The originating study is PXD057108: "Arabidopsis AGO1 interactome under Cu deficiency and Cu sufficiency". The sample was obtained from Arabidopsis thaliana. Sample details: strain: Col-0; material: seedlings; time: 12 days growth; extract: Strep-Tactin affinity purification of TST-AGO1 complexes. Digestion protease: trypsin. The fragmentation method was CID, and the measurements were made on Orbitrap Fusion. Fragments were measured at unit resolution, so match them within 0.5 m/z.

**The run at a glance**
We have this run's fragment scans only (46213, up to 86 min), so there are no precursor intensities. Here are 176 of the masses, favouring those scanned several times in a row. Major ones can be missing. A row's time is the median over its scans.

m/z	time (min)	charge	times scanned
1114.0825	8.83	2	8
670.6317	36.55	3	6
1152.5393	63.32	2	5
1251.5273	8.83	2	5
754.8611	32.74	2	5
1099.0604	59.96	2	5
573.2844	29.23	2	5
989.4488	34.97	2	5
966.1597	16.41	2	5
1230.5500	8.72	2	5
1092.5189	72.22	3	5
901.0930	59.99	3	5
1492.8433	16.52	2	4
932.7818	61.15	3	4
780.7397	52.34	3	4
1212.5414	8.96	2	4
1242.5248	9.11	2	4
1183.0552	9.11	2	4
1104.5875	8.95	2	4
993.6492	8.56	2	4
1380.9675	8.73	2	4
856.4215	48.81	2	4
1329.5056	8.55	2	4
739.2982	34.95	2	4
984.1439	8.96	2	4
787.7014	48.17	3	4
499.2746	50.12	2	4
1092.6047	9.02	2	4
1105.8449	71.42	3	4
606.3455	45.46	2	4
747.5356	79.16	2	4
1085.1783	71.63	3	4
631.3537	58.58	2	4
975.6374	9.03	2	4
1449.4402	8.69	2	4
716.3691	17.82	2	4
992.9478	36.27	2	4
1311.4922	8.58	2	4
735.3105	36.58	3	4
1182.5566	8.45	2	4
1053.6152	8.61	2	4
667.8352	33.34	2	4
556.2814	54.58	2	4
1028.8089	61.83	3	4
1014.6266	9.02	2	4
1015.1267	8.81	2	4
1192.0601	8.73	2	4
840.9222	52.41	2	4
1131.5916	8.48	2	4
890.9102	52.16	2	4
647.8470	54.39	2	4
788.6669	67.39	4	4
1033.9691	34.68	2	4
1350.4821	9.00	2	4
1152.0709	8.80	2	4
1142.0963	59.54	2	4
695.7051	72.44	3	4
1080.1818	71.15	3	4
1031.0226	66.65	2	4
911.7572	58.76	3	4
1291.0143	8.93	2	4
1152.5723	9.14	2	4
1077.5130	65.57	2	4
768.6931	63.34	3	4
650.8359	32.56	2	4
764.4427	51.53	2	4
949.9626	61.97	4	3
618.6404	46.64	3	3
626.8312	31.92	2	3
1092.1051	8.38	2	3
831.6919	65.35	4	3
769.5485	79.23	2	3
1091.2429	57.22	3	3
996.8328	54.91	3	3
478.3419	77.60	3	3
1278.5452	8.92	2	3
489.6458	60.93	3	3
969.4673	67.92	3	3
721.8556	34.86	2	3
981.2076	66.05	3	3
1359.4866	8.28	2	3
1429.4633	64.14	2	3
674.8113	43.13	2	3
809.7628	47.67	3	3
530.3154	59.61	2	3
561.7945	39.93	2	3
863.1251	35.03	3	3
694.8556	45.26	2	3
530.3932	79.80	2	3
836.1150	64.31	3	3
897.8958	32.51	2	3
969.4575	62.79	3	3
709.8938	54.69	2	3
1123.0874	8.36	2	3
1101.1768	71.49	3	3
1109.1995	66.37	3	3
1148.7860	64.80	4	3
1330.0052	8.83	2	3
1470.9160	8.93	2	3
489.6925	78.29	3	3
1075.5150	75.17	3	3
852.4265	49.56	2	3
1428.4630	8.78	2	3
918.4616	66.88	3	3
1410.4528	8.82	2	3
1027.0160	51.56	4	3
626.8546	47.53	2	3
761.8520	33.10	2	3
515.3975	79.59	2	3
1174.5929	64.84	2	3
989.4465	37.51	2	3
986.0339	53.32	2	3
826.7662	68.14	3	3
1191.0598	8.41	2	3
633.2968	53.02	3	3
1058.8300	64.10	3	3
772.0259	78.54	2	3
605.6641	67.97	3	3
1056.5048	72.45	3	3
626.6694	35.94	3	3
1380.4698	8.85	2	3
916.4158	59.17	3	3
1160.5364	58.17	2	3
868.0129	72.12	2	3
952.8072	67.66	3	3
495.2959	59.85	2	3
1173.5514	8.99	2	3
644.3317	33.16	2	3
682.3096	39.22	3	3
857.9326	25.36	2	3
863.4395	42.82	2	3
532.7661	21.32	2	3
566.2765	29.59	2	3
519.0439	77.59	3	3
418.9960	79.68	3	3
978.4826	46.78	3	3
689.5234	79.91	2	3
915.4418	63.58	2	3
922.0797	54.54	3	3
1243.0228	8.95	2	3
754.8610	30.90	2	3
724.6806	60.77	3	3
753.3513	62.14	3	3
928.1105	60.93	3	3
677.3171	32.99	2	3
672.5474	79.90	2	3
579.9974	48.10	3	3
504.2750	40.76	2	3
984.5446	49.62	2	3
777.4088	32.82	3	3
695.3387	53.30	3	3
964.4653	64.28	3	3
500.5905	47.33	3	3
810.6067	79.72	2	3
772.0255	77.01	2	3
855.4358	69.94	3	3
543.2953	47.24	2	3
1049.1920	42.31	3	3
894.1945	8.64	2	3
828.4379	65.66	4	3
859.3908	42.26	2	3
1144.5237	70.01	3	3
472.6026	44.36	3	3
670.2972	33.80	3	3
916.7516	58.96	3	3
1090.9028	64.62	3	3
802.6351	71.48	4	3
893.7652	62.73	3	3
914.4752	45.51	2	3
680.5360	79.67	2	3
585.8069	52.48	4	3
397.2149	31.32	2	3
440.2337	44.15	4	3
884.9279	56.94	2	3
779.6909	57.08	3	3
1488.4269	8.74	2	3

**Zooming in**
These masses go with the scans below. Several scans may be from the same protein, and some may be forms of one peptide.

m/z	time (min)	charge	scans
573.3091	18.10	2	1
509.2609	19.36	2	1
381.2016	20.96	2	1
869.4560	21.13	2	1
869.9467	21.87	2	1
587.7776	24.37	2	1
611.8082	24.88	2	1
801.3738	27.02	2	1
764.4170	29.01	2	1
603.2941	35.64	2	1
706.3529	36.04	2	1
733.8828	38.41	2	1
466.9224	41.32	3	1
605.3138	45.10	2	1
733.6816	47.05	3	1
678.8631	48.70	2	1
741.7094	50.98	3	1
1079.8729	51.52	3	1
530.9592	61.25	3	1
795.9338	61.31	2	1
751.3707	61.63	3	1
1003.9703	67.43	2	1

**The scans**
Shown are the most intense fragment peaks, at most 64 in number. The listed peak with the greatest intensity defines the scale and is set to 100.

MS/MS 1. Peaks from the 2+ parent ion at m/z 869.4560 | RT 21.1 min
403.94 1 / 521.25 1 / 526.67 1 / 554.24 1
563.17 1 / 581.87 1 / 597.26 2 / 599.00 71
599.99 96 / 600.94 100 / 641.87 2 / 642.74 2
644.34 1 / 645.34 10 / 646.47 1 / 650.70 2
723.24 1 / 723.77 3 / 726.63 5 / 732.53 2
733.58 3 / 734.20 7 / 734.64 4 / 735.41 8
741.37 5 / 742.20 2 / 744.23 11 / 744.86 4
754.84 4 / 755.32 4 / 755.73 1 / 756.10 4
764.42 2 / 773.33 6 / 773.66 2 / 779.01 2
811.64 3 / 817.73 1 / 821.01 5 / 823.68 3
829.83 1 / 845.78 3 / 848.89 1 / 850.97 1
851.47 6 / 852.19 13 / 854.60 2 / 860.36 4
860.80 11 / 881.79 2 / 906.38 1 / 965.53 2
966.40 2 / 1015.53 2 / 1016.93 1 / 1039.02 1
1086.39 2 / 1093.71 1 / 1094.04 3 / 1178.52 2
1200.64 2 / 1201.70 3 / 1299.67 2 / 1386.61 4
Suggested sequence: IHTSVNANQKPNGTTR (0.99)
Protein: Nuclear pore complex protein NUP98A (NUP98A, Q8RY25)
Annotation: y11²⁺ = 600.94, prec-H2O²⁺ = 860.80, y14²⁺ = 744.23, y6 = 645.34, y14-H2O²⁺ = 735.41, y7 = 773.33, y13 = 1386.61, y7-H2O = 755.32, b9 = 965.53, y11 = 1200.64, y6 iso1 = 646.47

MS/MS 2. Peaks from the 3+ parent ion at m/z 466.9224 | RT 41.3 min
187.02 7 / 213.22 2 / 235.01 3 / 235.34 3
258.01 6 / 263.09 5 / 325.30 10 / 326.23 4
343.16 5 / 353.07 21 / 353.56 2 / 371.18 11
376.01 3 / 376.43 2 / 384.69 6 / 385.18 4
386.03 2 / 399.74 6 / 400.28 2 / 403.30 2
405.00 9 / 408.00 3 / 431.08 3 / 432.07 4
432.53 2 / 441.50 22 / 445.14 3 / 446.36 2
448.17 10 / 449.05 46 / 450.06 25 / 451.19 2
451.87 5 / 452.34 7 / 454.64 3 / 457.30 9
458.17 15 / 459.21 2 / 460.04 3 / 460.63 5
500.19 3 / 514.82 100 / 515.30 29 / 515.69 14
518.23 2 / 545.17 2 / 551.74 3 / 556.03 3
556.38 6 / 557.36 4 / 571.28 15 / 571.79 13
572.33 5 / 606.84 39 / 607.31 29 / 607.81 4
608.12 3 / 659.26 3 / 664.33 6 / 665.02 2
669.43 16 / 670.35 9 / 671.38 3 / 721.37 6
Suggested sequence: ADALFIPRENPR (0.99)
Protein: Nuclear pore complex protein NUP98A (NUP98A, Q8RY25)
Annotation: y8²⁺ = 514.82, y10²⁺ = 606.84, y4 = 515.30, y7²⁺ = 441.50, b4-H2O = 353.07, y9²⁺ = 571.28, b4 = 371.18, y10³⁺ = 405.00, b2 = 187.02, b5 = 518.23

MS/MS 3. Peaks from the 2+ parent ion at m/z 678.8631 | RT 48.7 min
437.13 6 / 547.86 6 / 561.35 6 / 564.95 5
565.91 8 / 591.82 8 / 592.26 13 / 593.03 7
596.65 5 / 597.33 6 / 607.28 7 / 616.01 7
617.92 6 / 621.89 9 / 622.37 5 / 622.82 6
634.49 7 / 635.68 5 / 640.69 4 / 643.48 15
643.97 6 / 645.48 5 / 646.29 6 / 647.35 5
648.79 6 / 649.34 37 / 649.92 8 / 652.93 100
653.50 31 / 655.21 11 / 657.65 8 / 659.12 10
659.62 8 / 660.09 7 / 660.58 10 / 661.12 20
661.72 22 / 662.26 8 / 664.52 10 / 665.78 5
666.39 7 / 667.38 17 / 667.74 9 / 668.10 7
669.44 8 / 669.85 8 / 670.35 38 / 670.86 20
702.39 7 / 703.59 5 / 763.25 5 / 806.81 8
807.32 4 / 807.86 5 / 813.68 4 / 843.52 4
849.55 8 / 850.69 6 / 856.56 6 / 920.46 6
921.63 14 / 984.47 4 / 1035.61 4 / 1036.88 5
Suggested sequence: SSFDAFSQIVKK (0.90)
Protein: ADP,ATP carrier protein 2, mitochondrial (AAC2, P40941)
Annotation: prec-H2O²⁺ = 670.35, b6 = 655.21, y10²⁺ = 591.82, y7 = 849.55, y6 = 702.39, b4 = 437.13, y8 = 920.46, y9 = 1035.61

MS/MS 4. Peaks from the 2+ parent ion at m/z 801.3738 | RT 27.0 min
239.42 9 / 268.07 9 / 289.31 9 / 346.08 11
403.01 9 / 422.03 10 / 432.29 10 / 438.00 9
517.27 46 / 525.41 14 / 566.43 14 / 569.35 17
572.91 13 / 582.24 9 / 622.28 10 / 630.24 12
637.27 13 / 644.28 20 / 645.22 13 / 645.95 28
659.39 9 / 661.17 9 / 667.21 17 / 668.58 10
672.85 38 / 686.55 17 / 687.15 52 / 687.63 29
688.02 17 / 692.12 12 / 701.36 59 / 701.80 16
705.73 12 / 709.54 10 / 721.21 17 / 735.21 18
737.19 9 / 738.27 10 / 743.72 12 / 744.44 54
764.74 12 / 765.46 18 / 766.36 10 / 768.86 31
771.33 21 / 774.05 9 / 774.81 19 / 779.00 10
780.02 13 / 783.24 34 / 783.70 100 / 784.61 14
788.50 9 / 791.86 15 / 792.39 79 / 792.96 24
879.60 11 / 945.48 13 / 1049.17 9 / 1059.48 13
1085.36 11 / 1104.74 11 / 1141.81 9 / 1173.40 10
Suggested sequence: SLGGGGGGGGGSGGGIGGGGGGR (0.99)
Protein: KH domain-containing protein At5g56140 (At5g56140, Q9FKT4)
Annotation: prec-H2O²⁺ = 792.39, y21²⁺ = 701.36, y10 = 744.44, y9 = 687.15, y7 = 517.27, y20²⁺ = 672.85, b12-H2O = 783.24, b8-H2O = 525.41, y13 = 945.48, y15 = 1059.48, y8 = 630.24, y4 = 346.08, b16 = 1085.36, y17 = 1173.40, b9-H2O = 582.24, y3 = 289.31

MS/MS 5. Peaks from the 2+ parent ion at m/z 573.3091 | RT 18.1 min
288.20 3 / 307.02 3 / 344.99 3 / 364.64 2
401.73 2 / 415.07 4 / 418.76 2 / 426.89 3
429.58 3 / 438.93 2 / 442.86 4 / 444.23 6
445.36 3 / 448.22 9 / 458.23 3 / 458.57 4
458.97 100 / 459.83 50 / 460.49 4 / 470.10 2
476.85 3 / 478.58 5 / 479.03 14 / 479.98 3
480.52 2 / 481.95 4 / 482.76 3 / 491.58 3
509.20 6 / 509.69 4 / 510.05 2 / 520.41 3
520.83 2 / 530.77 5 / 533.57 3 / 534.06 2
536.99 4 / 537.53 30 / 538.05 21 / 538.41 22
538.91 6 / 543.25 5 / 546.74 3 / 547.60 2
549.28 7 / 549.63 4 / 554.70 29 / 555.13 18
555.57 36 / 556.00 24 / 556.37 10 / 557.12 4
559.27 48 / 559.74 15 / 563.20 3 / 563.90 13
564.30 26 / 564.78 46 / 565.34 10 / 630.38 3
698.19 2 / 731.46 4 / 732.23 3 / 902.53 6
Suggested sequence: KYRPGENGPK (0.80); or anything else (0.20)
Protein: Nuclear pore complex protein NUP98A (NUP98A, Q8RY25), if the peptide is right
Annotation: prec-H2O²⁺ = 564.78, b3 = 448.22, b8 = 902.53, b6 = 731.46

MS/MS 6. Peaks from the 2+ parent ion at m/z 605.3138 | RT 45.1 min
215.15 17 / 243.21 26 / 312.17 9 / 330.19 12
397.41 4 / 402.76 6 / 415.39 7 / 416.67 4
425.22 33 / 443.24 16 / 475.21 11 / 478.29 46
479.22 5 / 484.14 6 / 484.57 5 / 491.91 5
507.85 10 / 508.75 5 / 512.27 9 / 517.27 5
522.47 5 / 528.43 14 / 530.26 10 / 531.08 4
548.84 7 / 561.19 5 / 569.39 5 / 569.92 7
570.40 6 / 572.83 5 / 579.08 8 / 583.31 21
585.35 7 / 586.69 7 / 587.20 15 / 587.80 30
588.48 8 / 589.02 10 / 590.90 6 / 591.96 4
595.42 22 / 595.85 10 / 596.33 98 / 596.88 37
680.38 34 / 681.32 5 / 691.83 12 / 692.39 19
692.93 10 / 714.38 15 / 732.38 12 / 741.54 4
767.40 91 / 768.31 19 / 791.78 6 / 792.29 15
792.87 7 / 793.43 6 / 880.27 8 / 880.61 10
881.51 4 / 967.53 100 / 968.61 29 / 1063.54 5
Suggested sequence: LESISAMPAYK (0.99)
Protein: Nuclear pore complex protein NUP98A (NUP98A, Q8RY25)
Annotation: y9 = 967.53, prec-H2O²⁺ = 596.33, y7 = 767.40, y4 = 478.29, y6 = 680.38, b4-H2O = 425.22, y9 iso1 = 968.61, b2 = 243.21, b6-H2O = 583.31, y7 iso1 = 768.31, a2 = 215.15, b4 = 443.24, b7-H2O = 714.38, b7 = 732.38, b3 = 330.19, b5 = 530.26, y8 = 880.61, b3-H2O = 312.17, b5-H2O = 512.27, y10²⁺ = 548.84, y6 iso1 = 681.32, y4 iso1 = 479.22, b10 = 1063.54, b5 iso1 = 531.08, y8 iso1 = 881.51

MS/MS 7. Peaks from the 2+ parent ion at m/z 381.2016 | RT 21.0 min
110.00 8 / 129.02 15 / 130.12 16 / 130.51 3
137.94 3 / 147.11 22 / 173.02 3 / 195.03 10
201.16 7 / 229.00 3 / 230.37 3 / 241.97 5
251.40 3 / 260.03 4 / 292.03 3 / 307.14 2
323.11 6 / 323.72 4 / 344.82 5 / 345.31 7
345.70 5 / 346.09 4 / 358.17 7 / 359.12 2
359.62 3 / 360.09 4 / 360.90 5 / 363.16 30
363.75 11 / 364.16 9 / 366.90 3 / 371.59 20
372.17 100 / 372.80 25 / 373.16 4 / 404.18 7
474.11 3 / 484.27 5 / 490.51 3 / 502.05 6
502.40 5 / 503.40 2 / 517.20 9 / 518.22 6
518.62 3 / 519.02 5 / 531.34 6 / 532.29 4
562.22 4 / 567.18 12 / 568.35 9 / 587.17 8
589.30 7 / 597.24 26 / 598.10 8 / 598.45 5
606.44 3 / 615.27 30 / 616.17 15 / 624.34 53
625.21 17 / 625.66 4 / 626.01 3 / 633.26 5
Suggested sequence: HGYGSIK (0.99)
Protein: Nuclear pore complex protein NUP98A (NUP98A, Q8RY25) (or a close relative)
Annotation: prec-H2O²⁺ = 372.17, y6 = 624.34, b6 = 615.27, b6-H2O = 597.24, y1 = 147.11, y6 iso1 = 625.21, y1-NH3 = 130.12, b6 iso1 = 616.17, y1-H2O = 129.02, y5 = 567.18, b2 = 195.03, b6-H2O iso1 = 598.10, y4 = 404.18, b3 = 358.17, b5-H2O = 484.27, b3 iso1 = 359.12

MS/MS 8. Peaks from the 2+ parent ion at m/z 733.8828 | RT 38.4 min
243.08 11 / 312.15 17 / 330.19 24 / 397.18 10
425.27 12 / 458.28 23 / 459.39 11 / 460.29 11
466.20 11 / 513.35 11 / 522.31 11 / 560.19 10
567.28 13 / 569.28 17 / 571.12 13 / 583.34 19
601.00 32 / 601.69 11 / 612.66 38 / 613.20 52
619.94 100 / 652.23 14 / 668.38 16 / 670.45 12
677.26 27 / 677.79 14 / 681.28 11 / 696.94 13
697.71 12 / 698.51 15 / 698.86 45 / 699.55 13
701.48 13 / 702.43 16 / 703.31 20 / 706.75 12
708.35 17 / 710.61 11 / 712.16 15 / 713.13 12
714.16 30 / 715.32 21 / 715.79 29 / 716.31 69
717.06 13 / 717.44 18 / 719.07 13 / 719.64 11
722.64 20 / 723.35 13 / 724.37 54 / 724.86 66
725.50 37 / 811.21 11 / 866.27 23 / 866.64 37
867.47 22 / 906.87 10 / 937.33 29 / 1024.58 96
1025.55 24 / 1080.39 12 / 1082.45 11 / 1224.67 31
Relative to scan 6, the neutral mass is about 257.14 Da heavier. Shared peaks include scan 6's b2 and b3. Moved by the same mass: scan 6's y6 to 937.33 (y8 here), y7 to 1024.58 (y9 here), y9 to 1224.67 (y11 here).
Suggested sequence: LESISAMPAYKEK (0.99)
Protein: Nuclear pore complex protein NUP98A (NUP98A, Q8RY25)
Annotation: y9 = 1024.58, prec-H2O²⁺ = 724.86, y11²⁺ = 613.20, y7 = 866.64, y11 = 1224.67, y8 = 937.33, b3 = 330.19, y9 iso1 = 1025.55, y7 iso1 = 867.47, b6-H2O = 583.34, b3-H2O = 312.15, y10²⁺ = 569.28, y4 = 567.28, b4-H2O = 425.27, b2 = 243.08

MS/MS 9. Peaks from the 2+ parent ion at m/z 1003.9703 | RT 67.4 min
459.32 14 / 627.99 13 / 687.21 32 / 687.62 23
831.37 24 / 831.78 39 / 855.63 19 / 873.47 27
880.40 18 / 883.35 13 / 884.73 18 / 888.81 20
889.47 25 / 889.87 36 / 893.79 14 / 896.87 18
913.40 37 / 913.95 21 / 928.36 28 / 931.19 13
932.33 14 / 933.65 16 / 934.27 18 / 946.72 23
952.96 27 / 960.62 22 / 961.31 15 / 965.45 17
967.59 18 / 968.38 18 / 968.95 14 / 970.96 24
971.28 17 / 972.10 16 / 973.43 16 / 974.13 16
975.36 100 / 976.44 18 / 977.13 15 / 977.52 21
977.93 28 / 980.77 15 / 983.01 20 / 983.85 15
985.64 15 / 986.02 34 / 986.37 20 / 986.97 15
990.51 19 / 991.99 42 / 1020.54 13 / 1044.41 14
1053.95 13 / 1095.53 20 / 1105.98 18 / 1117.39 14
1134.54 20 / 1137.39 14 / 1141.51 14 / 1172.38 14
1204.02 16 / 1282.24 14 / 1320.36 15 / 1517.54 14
Suggested sequence: TEDPLDSDNFSVDLNGLR (0.90)
Protein: AD domain-containing protein (At1g24050, A0A178WHV7)
Annotation: y15²⁺ = 831.78, y6 = 687.21, y8 or b8 = 873.47, y10 or b10 = 1134.54, y4 = 459.32, b10-NH3 = 1117.39, y9 = 1020.54

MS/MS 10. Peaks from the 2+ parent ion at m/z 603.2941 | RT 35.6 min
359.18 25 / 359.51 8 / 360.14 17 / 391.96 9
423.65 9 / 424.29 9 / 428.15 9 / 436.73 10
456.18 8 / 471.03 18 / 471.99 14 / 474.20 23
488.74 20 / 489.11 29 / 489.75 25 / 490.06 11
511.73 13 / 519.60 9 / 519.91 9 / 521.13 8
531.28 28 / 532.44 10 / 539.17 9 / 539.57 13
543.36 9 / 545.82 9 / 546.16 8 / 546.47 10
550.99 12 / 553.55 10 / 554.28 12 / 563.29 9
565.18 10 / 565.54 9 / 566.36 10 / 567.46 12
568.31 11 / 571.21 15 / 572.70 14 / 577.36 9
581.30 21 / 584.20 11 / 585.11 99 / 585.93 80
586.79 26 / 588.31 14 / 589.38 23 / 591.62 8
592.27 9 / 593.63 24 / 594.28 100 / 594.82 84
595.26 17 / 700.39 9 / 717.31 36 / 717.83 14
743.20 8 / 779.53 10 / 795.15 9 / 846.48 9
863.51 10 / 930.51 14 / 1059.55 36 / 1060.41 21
Suggested sequence: [-17.0265]-QFTEGERVEK (0.99)
Protein: Nuclear pore complex protein NUP98A (NUP98A, Q8RY25)
Annotation: prec-H2O²⁺ = 594.28, b9 = 1059.55, y6 = 717.31, b4 = 489.11, y4 = 531.28, b9 iso1 = 1060.41, b4-H2O = 471.03, b8 or y8-NH3 = 930.51, y4 iso1 = 532.44, y7 = 846.48, b5 = 546.16

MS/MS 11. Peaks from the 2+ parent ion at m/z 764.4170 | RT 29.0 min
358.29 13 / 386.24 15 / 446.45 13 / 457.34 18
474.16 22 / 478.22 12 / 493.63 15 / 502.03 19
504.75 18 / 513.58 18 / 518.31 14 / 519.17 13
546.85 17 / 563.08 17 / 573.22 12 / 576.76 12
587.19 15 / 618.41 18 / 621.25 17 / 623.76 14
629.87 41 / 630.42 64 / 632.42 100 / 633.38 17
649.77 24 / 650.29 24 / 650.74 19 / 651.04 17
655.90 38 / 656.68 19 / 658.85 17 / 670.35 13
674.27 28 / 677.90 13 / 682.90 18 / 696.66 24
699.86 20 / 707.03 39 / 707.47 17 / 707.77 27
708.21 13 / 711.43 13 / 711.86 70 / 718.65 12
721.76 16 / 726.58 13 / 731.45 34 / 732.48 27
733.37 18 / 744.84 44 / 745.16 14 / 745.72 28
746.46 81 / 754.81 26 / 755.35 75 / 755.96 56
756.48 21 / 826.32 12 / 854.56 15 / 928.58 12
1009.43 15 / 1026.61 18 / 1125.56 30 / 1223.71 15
Suggested sequence: RINGEANVTAVNAAK (0.99)
Protein: Uncharacterized protein At1g32220, chloroplastic (At1g32220, Q9FVR6)
Annotation: y13²⁺ = 629.87, b13²⁺ = 655.90, b11 = 1125.56, y7 = 674.27, b10 = 1026.61, b10-NH3 = 1009.43, b8 = 854.56, y4-NH3 = 386.24, y6 = 573.22

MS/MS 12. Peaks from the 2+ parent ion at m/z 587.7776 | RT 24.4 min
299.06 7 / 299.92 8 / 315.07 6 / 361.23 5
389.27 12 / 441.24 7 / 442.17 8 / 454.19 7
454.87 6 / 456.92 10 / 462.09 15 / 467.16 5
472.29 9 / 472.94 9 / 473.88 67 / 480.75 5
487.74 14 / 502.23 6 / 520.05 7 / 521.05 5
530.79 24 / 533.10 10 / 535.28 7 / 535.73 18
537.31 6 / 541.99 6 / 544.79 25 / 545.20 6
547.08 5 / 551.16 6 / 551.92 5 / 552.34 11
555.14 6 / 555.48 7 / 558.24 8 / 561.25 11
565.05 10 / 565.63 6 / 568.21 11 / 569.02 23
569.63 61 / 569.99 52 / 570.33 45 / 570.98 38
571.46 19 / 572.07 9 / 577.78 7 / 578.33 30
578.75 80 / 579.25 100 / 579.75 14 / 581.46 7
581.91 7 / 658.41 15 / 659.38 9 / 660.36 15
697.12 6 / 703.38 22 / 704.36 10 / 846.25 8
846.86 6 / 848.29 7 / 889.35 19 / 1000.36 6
Suggested sequence: NGNGELGATGER (0.99)
Protein: Nuclear pore complex protein NUP98A (NUP98A, Q8RY25)
Annotation: prec-H2O²⁺ = 578.75, y11²⁺ = 530.79, y7 = 703.38, y9 = 889.35, y4 = 462.09, b6-NH3 = 568.21, y7 iso1 = 704.36, y5 = 533.10, b5 = 472.29, b5-H2O = 454.19, y10²⁺ = 502.23, a4 = 315.07, b11 = 1000.36, y3 = 361.23

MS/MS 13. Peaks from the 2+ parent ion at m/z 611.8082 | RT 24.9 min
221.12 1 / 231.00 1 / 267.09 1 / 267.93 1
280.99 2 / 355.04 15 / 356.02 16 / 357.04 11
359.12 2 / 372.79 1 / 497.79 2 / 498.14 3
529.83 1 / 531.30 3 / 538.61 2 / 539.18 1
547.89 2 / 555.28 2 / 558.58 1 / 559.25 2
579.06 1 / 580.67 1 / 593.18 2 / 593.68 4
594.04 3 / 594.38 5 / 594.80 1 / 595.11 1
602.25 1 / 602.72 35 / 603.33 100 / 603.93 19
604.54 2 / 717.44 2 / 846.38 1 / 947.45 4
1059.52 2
Suggested sequence: QFTEGERVEK (0.99)
Protein: Nuclear pore complex protein NUP98A (NUP98A, Q8RY25)
Annotation: prec-H2O²⁺ = 602.72, y4 = 531.30, y6 = 717.44, y9²⁺ = 547.89

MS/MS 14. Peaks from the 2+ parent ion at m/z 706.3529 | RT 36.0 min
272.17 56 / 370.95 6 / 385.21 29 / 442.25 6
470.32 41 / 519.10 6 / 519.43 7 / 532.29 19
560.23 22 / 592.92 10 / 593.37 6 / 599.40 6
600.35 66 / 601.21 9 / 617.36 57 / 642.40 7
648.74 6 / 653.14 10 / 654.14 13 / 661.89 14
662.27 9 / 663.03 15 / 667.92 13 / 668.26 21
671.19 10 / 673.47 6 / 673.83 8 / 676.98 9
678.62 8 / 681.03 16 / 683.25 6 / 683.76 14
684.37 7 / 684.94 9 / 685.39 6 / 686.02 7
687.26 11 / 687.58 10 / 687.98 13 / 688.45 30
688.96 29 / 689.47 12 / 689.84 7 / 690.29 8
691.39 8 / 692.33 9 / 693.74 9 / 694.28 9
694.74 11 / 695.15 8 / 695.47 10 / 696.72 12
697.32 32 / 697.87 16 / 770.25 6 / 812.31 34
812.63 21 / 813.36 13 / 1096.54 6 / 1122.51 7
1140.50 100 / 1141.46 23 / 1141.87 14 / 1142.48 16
Suggested sequence: LRQSDYFTEPR (0.90)
Protein: Nuclear pore complex protein NUP98A (NUP98A, Q8RY25)
Annotation: b9 = 1140.50, b5 = 600.35, y2 = 272.17, y6 = 812.31, prec-H2O²⁺ = 697.32, b9 iso1 = 1141.46, y9 = 1142.48, b5 iso1 = 601.21, b9-H2O = 1122.51

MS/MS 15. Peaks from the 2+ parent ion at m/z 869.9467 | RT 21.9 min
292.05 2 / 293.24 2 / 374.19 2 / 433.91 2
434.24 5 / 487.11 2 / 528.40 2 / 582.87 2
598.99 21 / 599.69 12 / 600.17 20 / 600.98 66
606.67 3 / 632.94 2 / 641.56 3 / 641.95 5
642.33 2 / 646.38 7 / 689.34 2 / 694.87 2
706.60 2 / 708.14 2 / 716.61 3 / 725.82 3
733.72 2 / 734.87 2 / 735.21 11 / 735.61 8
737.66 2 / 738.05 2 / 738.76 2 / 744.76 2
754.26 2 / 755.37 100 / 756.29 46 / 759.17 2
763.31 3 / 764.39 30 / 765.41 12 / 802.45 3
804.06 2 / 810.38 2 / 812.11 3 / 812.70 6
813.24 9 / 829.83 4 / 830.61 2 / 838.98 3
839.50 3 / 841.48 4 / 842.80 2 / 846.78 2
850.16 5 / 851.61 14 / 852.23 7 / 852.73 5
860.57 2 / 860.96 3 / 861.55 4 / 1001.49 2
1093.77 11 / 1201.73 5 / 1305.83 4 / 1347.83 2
Suggested sequence: not identified

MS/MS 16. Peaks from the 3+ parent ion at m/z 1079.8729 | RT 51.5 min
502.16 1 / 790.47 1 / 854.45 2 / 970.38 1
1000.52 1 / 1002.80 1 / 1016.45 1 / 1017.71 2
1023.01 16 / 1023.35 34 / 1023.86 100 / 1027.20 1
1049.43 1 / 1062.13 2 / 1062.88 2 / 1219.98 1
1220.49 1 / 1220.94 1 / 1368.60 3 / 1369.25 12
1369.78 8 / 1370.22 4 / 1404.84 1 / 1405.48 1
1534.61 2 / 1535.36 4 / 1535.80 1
Suggested sequence: AVPYAPTVEADTGTGTQPAGKLESISAM[+15.9949]PAYK (0.60); or anything else (0.40)
Protein: Nuclear pore complex protein NUP98A (NUP98A, Q8RY25), if the peptide is right
Annotation: y30³⁺ = 1023.35, y27²⁺ = 1368.60, y30²⁺ = 1534.61

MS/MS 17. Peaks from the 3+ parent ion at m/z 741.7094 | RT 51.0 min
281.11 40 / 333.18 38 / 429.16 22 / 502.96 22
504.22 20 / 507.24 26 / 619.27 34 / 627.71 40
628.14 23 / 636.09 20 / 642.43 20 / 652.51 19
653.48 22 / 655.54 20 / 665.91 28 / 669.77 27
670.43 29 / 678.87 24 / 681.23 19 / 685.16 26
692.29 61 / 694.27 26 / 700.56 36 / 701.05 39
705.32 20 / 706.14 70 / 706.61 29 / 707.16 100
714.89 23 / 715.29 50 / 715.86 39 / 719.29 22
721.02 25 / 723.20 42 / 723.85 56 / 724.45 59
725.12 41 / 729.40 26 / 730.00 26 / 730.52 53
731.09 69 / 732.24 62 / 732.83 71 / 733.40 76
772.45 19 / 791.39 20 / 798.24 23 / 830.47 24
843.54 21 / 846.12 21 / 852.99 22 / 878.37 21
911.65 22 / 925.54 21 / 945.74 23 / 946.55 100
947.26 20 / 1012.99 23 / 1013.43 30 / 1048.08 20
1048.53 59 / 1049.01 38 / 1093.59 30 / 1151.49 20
Suggested sequence: KAEAQGAEFVSFDPVKGEWK (0.90)
Protein: Nuclear pore complex protein NUP98A (NUP98A, Q8RY25)
Annotation: y2 = 333.18, y6-NH3 = 729.40, b10-H2O²⁺ = 507.24, y18²⁺ = 1012.99, b16²⁺ = 852.99, y7 = 843.54, y19²⁺ = 1048.08

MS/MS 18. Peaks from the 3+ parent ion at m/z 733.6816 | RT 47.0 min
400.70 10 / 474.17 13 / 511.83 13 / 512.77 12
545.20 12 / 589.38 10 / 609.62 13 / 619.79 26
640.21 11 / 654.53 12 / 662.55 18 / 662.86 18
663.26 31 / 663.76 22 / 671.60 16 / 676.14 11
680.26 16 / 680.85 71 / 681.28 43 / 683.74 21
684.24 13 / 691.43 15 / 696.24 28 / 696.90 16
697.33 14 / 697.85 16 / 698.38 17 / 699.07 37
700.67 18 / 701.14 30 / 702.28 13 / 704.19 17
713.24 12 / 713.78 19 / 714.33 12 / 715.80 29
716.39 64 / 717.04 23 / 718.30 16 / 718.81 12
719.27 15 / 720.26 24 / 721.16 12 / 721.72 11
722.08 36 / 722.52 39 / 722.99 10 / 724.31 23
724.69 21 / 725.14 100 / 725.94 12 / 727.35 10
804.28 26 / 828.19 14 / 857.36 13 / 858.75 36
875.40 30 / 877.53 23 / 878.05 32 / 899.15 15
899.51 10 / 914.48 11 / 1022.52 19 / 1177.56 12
Suggested sequence: VRSPYLSDC[+57.0215]VFGGTDAANNR (0.90)
Protein: AD domain-containing protein (At1g24050, A0A178WHV7)
Annotation: b6 = 716.39, y13²⁺ = 699.07, b11²⁺ = 663.26, y19³⁺ = 701.14, y9 = 875.40, y10 = 1022.52, b6-H2O = 698.38, b17²⁺ = 899.15, b12²⁺ = 691.43, b15²⁺ = 828.19, y9-H2O = 857.36, y10²⁺ = 511.83, y4 = 474.17, y5 = 545.20, b10 = 1177.56, b10²⁺ = 589.38

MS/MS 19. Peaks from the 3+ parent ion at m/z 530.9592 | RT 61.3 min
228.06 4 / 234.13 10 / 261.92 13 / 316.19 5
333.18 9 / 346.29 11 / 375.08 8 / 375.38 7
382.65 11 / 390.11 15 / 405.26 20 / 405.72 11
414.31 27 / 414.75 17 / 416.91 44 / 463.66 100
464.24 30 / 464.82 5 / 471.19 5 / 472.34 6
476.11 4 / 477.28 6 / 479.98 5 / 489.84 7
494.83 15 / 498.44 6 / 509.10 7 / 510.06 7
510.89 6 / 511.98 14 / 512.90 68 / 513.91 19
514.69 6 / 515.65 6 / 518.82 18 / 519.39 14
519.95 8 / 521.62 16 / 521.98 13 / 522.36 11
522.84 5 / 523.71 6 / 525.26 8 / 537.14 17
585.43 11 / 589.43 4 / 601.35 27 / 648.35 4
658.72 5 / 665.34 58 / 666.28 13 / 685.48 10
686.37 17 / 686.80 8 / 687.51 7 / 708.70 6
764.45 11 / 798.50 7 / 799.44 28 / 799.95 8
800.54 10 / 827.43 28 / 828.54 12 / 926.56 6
Suggested sequence: RLDLESLVQFNTR (0.99)
Protein: Nuclear pore complex protein NUP98A (NUP98A, Q8RY25)
Annotation: b8²⁺ = 463.66, y5 = 665.34, b7 = 827.43, b7²⁺ = 414.31, b10²⁺ = 601.35, b7-H2O²⁺ = 405.26, b9-H2O²⁺ = 518.82, y4 = 537.14, y3 = 390.11, y5 iso1 = 666.28, b7 iso1 = 828.54, y6 = 764.45, y6²⁺ = 382.65, y5²⁺ = 333.18, b4 = 498.44, b8 = 926.56, y5-NH3 = 648.35

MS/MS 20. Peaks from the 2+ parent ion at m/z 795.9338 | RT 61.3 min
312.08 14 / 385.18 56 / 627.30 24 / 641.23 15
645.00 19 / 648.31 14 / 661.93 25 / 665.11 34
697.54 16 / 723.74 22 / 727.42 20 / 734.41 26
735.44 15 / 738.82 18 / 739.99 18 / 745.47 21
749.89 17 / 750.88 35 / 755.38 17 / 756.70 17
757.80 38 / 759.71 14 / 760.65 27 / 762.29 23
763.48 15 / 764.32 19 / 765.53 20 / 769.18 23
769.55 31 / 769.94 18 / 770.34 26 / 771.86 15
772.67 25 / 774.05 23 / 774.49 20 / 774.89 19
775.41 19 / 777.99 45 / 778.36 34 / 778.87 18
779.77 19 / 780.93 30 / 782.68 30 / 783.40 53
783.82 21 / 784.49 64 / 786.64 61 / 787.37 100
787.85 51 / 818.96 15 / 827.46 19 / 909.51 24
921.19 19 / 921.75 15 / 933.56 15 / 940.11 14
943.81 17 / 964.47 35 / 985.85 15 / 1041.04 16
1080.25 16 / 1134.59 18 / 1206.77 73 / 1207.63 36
The same neutral mass as scan 19, at another charge and at about the same time. The peaks in common include that scan's b7, y5 and y6.
Suggested sequence: RLDLESLVQFNTR (0.90)
Protein: Nuclear pore complex protein NUP98A (NUP98A, Q8RY25)
Annotation: prec-H2O²⁺ = 787.37, y10 = 1206.77, b3 = 385.18, y10 iso1 = 1207.63, y8 = 964.47, y5 = 665.11, b5 = 627.30, b8-NH3 = 909.51, y6 = 764.32, b7 = 827.46, y5-NH3 = 648.31

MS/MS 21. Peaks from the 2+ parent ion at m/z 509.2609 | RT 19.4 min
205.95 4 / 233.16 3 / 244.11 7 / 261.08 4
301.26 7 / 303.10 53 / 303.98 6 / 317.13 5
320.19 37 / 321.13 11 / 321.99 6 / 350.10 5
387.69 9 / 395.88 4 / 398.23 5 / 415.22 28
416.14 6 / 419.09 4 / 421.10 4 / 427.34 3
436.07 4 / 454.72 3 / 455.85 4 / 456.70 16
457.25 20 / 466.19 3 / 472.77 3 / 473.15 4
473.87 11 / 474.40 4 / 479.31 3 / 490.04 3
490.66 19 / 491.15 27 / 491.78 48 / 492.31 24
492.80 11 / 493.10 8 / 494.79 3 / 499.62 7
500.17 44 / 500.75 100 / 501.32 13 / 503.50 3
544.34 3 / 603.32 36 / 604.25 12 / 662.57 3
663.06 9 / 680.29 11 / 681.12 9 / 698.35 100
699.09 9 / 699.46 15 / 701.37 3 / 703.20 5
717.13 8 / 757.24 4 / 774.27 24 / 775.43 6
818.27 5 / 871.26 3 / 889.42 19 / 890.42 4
Suggested sequence: YRPGENGPK (0.99)
Protein: Nuclear pore complex protein NUP98A (NUP98A, Q8RY25)
Annotation: y7 = 698.35, b2-NH3 = 303.10, prec-H2O²⁺ = 500.17, b2 = 320.19, b5 = 603.32, y4 = 415.22, b7 = 774.27, b4-NH3 = 457.25, b5 iso1 = 604.25, y7-H2O = 680.29, b7²⁺ = 387.69, y2 = 244.11, y4 iso1 = 416.14, b7 iso1 = 775.43, y4-NH3 = 398.23, b7-NH3 = 757.24, y5 = 544.34

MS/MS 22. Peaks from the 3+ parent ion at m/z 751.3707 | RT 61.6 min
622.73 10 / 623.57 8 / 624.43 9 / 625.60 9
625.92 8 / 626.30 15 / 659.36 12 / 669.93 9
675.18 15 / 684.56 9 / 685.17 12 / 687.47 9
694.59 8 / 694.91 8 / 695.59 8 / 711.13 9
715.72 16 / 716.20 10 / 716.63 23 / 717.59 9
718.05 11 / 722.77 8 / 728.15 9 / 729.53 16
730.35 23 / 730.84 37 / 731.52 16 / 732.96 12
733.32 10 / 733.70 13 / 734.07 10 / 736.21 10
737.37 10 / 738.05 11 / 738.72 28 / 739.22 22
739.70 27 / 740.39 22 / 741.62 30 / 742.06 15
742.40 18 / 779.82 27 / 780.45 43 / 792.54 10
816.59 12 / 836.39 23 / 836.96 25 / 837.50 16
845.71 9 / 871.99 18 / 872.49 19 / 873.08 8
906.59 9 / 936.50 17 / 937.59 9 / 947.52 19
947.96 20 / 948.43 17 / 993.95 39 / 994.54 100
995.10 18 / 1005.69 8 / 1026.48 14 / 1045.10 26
Suggested sequence: YTDEALVAAAQLSHQYISDR at M+1 (0.85); or anything else (0.15)
Protein: Chaperone protein ClpC2, chloroplastic (CLPC2, Q9SXJ7)
Annotation: y18²⁺ = 993.95, y13²⁺ = 730.84, y16²⁺ = 871.99, y17²⁺ = 936.50, y11²⁺ = 659.36, y12²⁺ = 694.91

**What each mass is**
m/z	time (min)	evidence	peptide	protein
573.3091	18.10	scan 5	KYRPGENGPK (uncertain)	NUP98A, if the peptide is right
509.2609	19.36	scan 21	YRPGENGPK	NUP98A
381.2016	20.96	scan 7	HGYGSIK	NUP98A (or a close relative)
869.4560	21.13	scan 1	IHTSVNANQKPNGTTR	NUP98A
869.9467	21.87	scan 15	unknown	-
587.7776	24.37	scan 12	NGNGELGATGER	NUP98A
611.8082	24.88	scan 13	QFTEGERVEK	NUP98A
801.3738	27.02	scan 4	SLGGGGGGGGGSGGGIGGGGGGR	At5g56140
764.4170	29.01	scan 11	RINGEANVTAVNAAK	At1g32220
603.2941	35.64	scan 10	[-17.0265]-QFTEGERVEK	NUP98A
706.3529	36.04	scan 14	LRQSDYFTEPR	NUP98A
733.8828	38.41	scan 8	LESISAMPAYKEK	NUP98A
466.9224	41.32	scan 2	ADALFIPRENPR	NUP98A
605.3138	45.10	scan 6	LESISAMPAYK	NUP98A
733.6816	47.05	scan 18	VRSPYLSDC[+57.0215]VFGGTDAANNR	AD domain-containing protein (A0A178WHV7)
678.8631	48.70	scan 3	SSFDAFSQIVKK	AAC2
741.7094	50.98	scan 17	KAEAQGAEFVSFDPVKGEWK	NUP98A
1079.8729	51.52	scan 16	AVPYAPTVEADTGTGTQPAGKLESISAM[+15.9949]PAYK (uncertain)	NUP98A, if the peptide is right
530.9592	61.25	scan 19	RLDLESLVQFNTR	NUP98A
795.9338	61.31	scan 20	RLDLESLVQFNTR	NUP98A
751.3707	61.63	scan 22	YTDEALVAAAQLSHQYISDR at M+1	CLPC2
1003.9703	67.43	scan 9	TEDPLDSDNFSVDLNGLR	AD domain-containing protein (A0A178WHV7)

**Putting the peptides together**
- Scans 1, 2, 6, 7, 8, 10, 12, 13, 14, 17, 19, 20 and 21: 11 peptides of Nuclear pore complex protein NUP98A (NUP98A, Q8RY25). These scans cover residues 369-381, 735-743, 759-770, 817-844, 883-893, 919-925, 934-946, 985-994 and 1002-1021 of its 1041 residues. 1 of the peptides could also come from a close relative. Scans 5 and 16 may belong here too.
- Scans 9 and 18: 2 peptides of AD domain-containing protein (At1g24050, A0A178WHV7). These scans cover residues 82-99 and 152-171 of its 188 residues.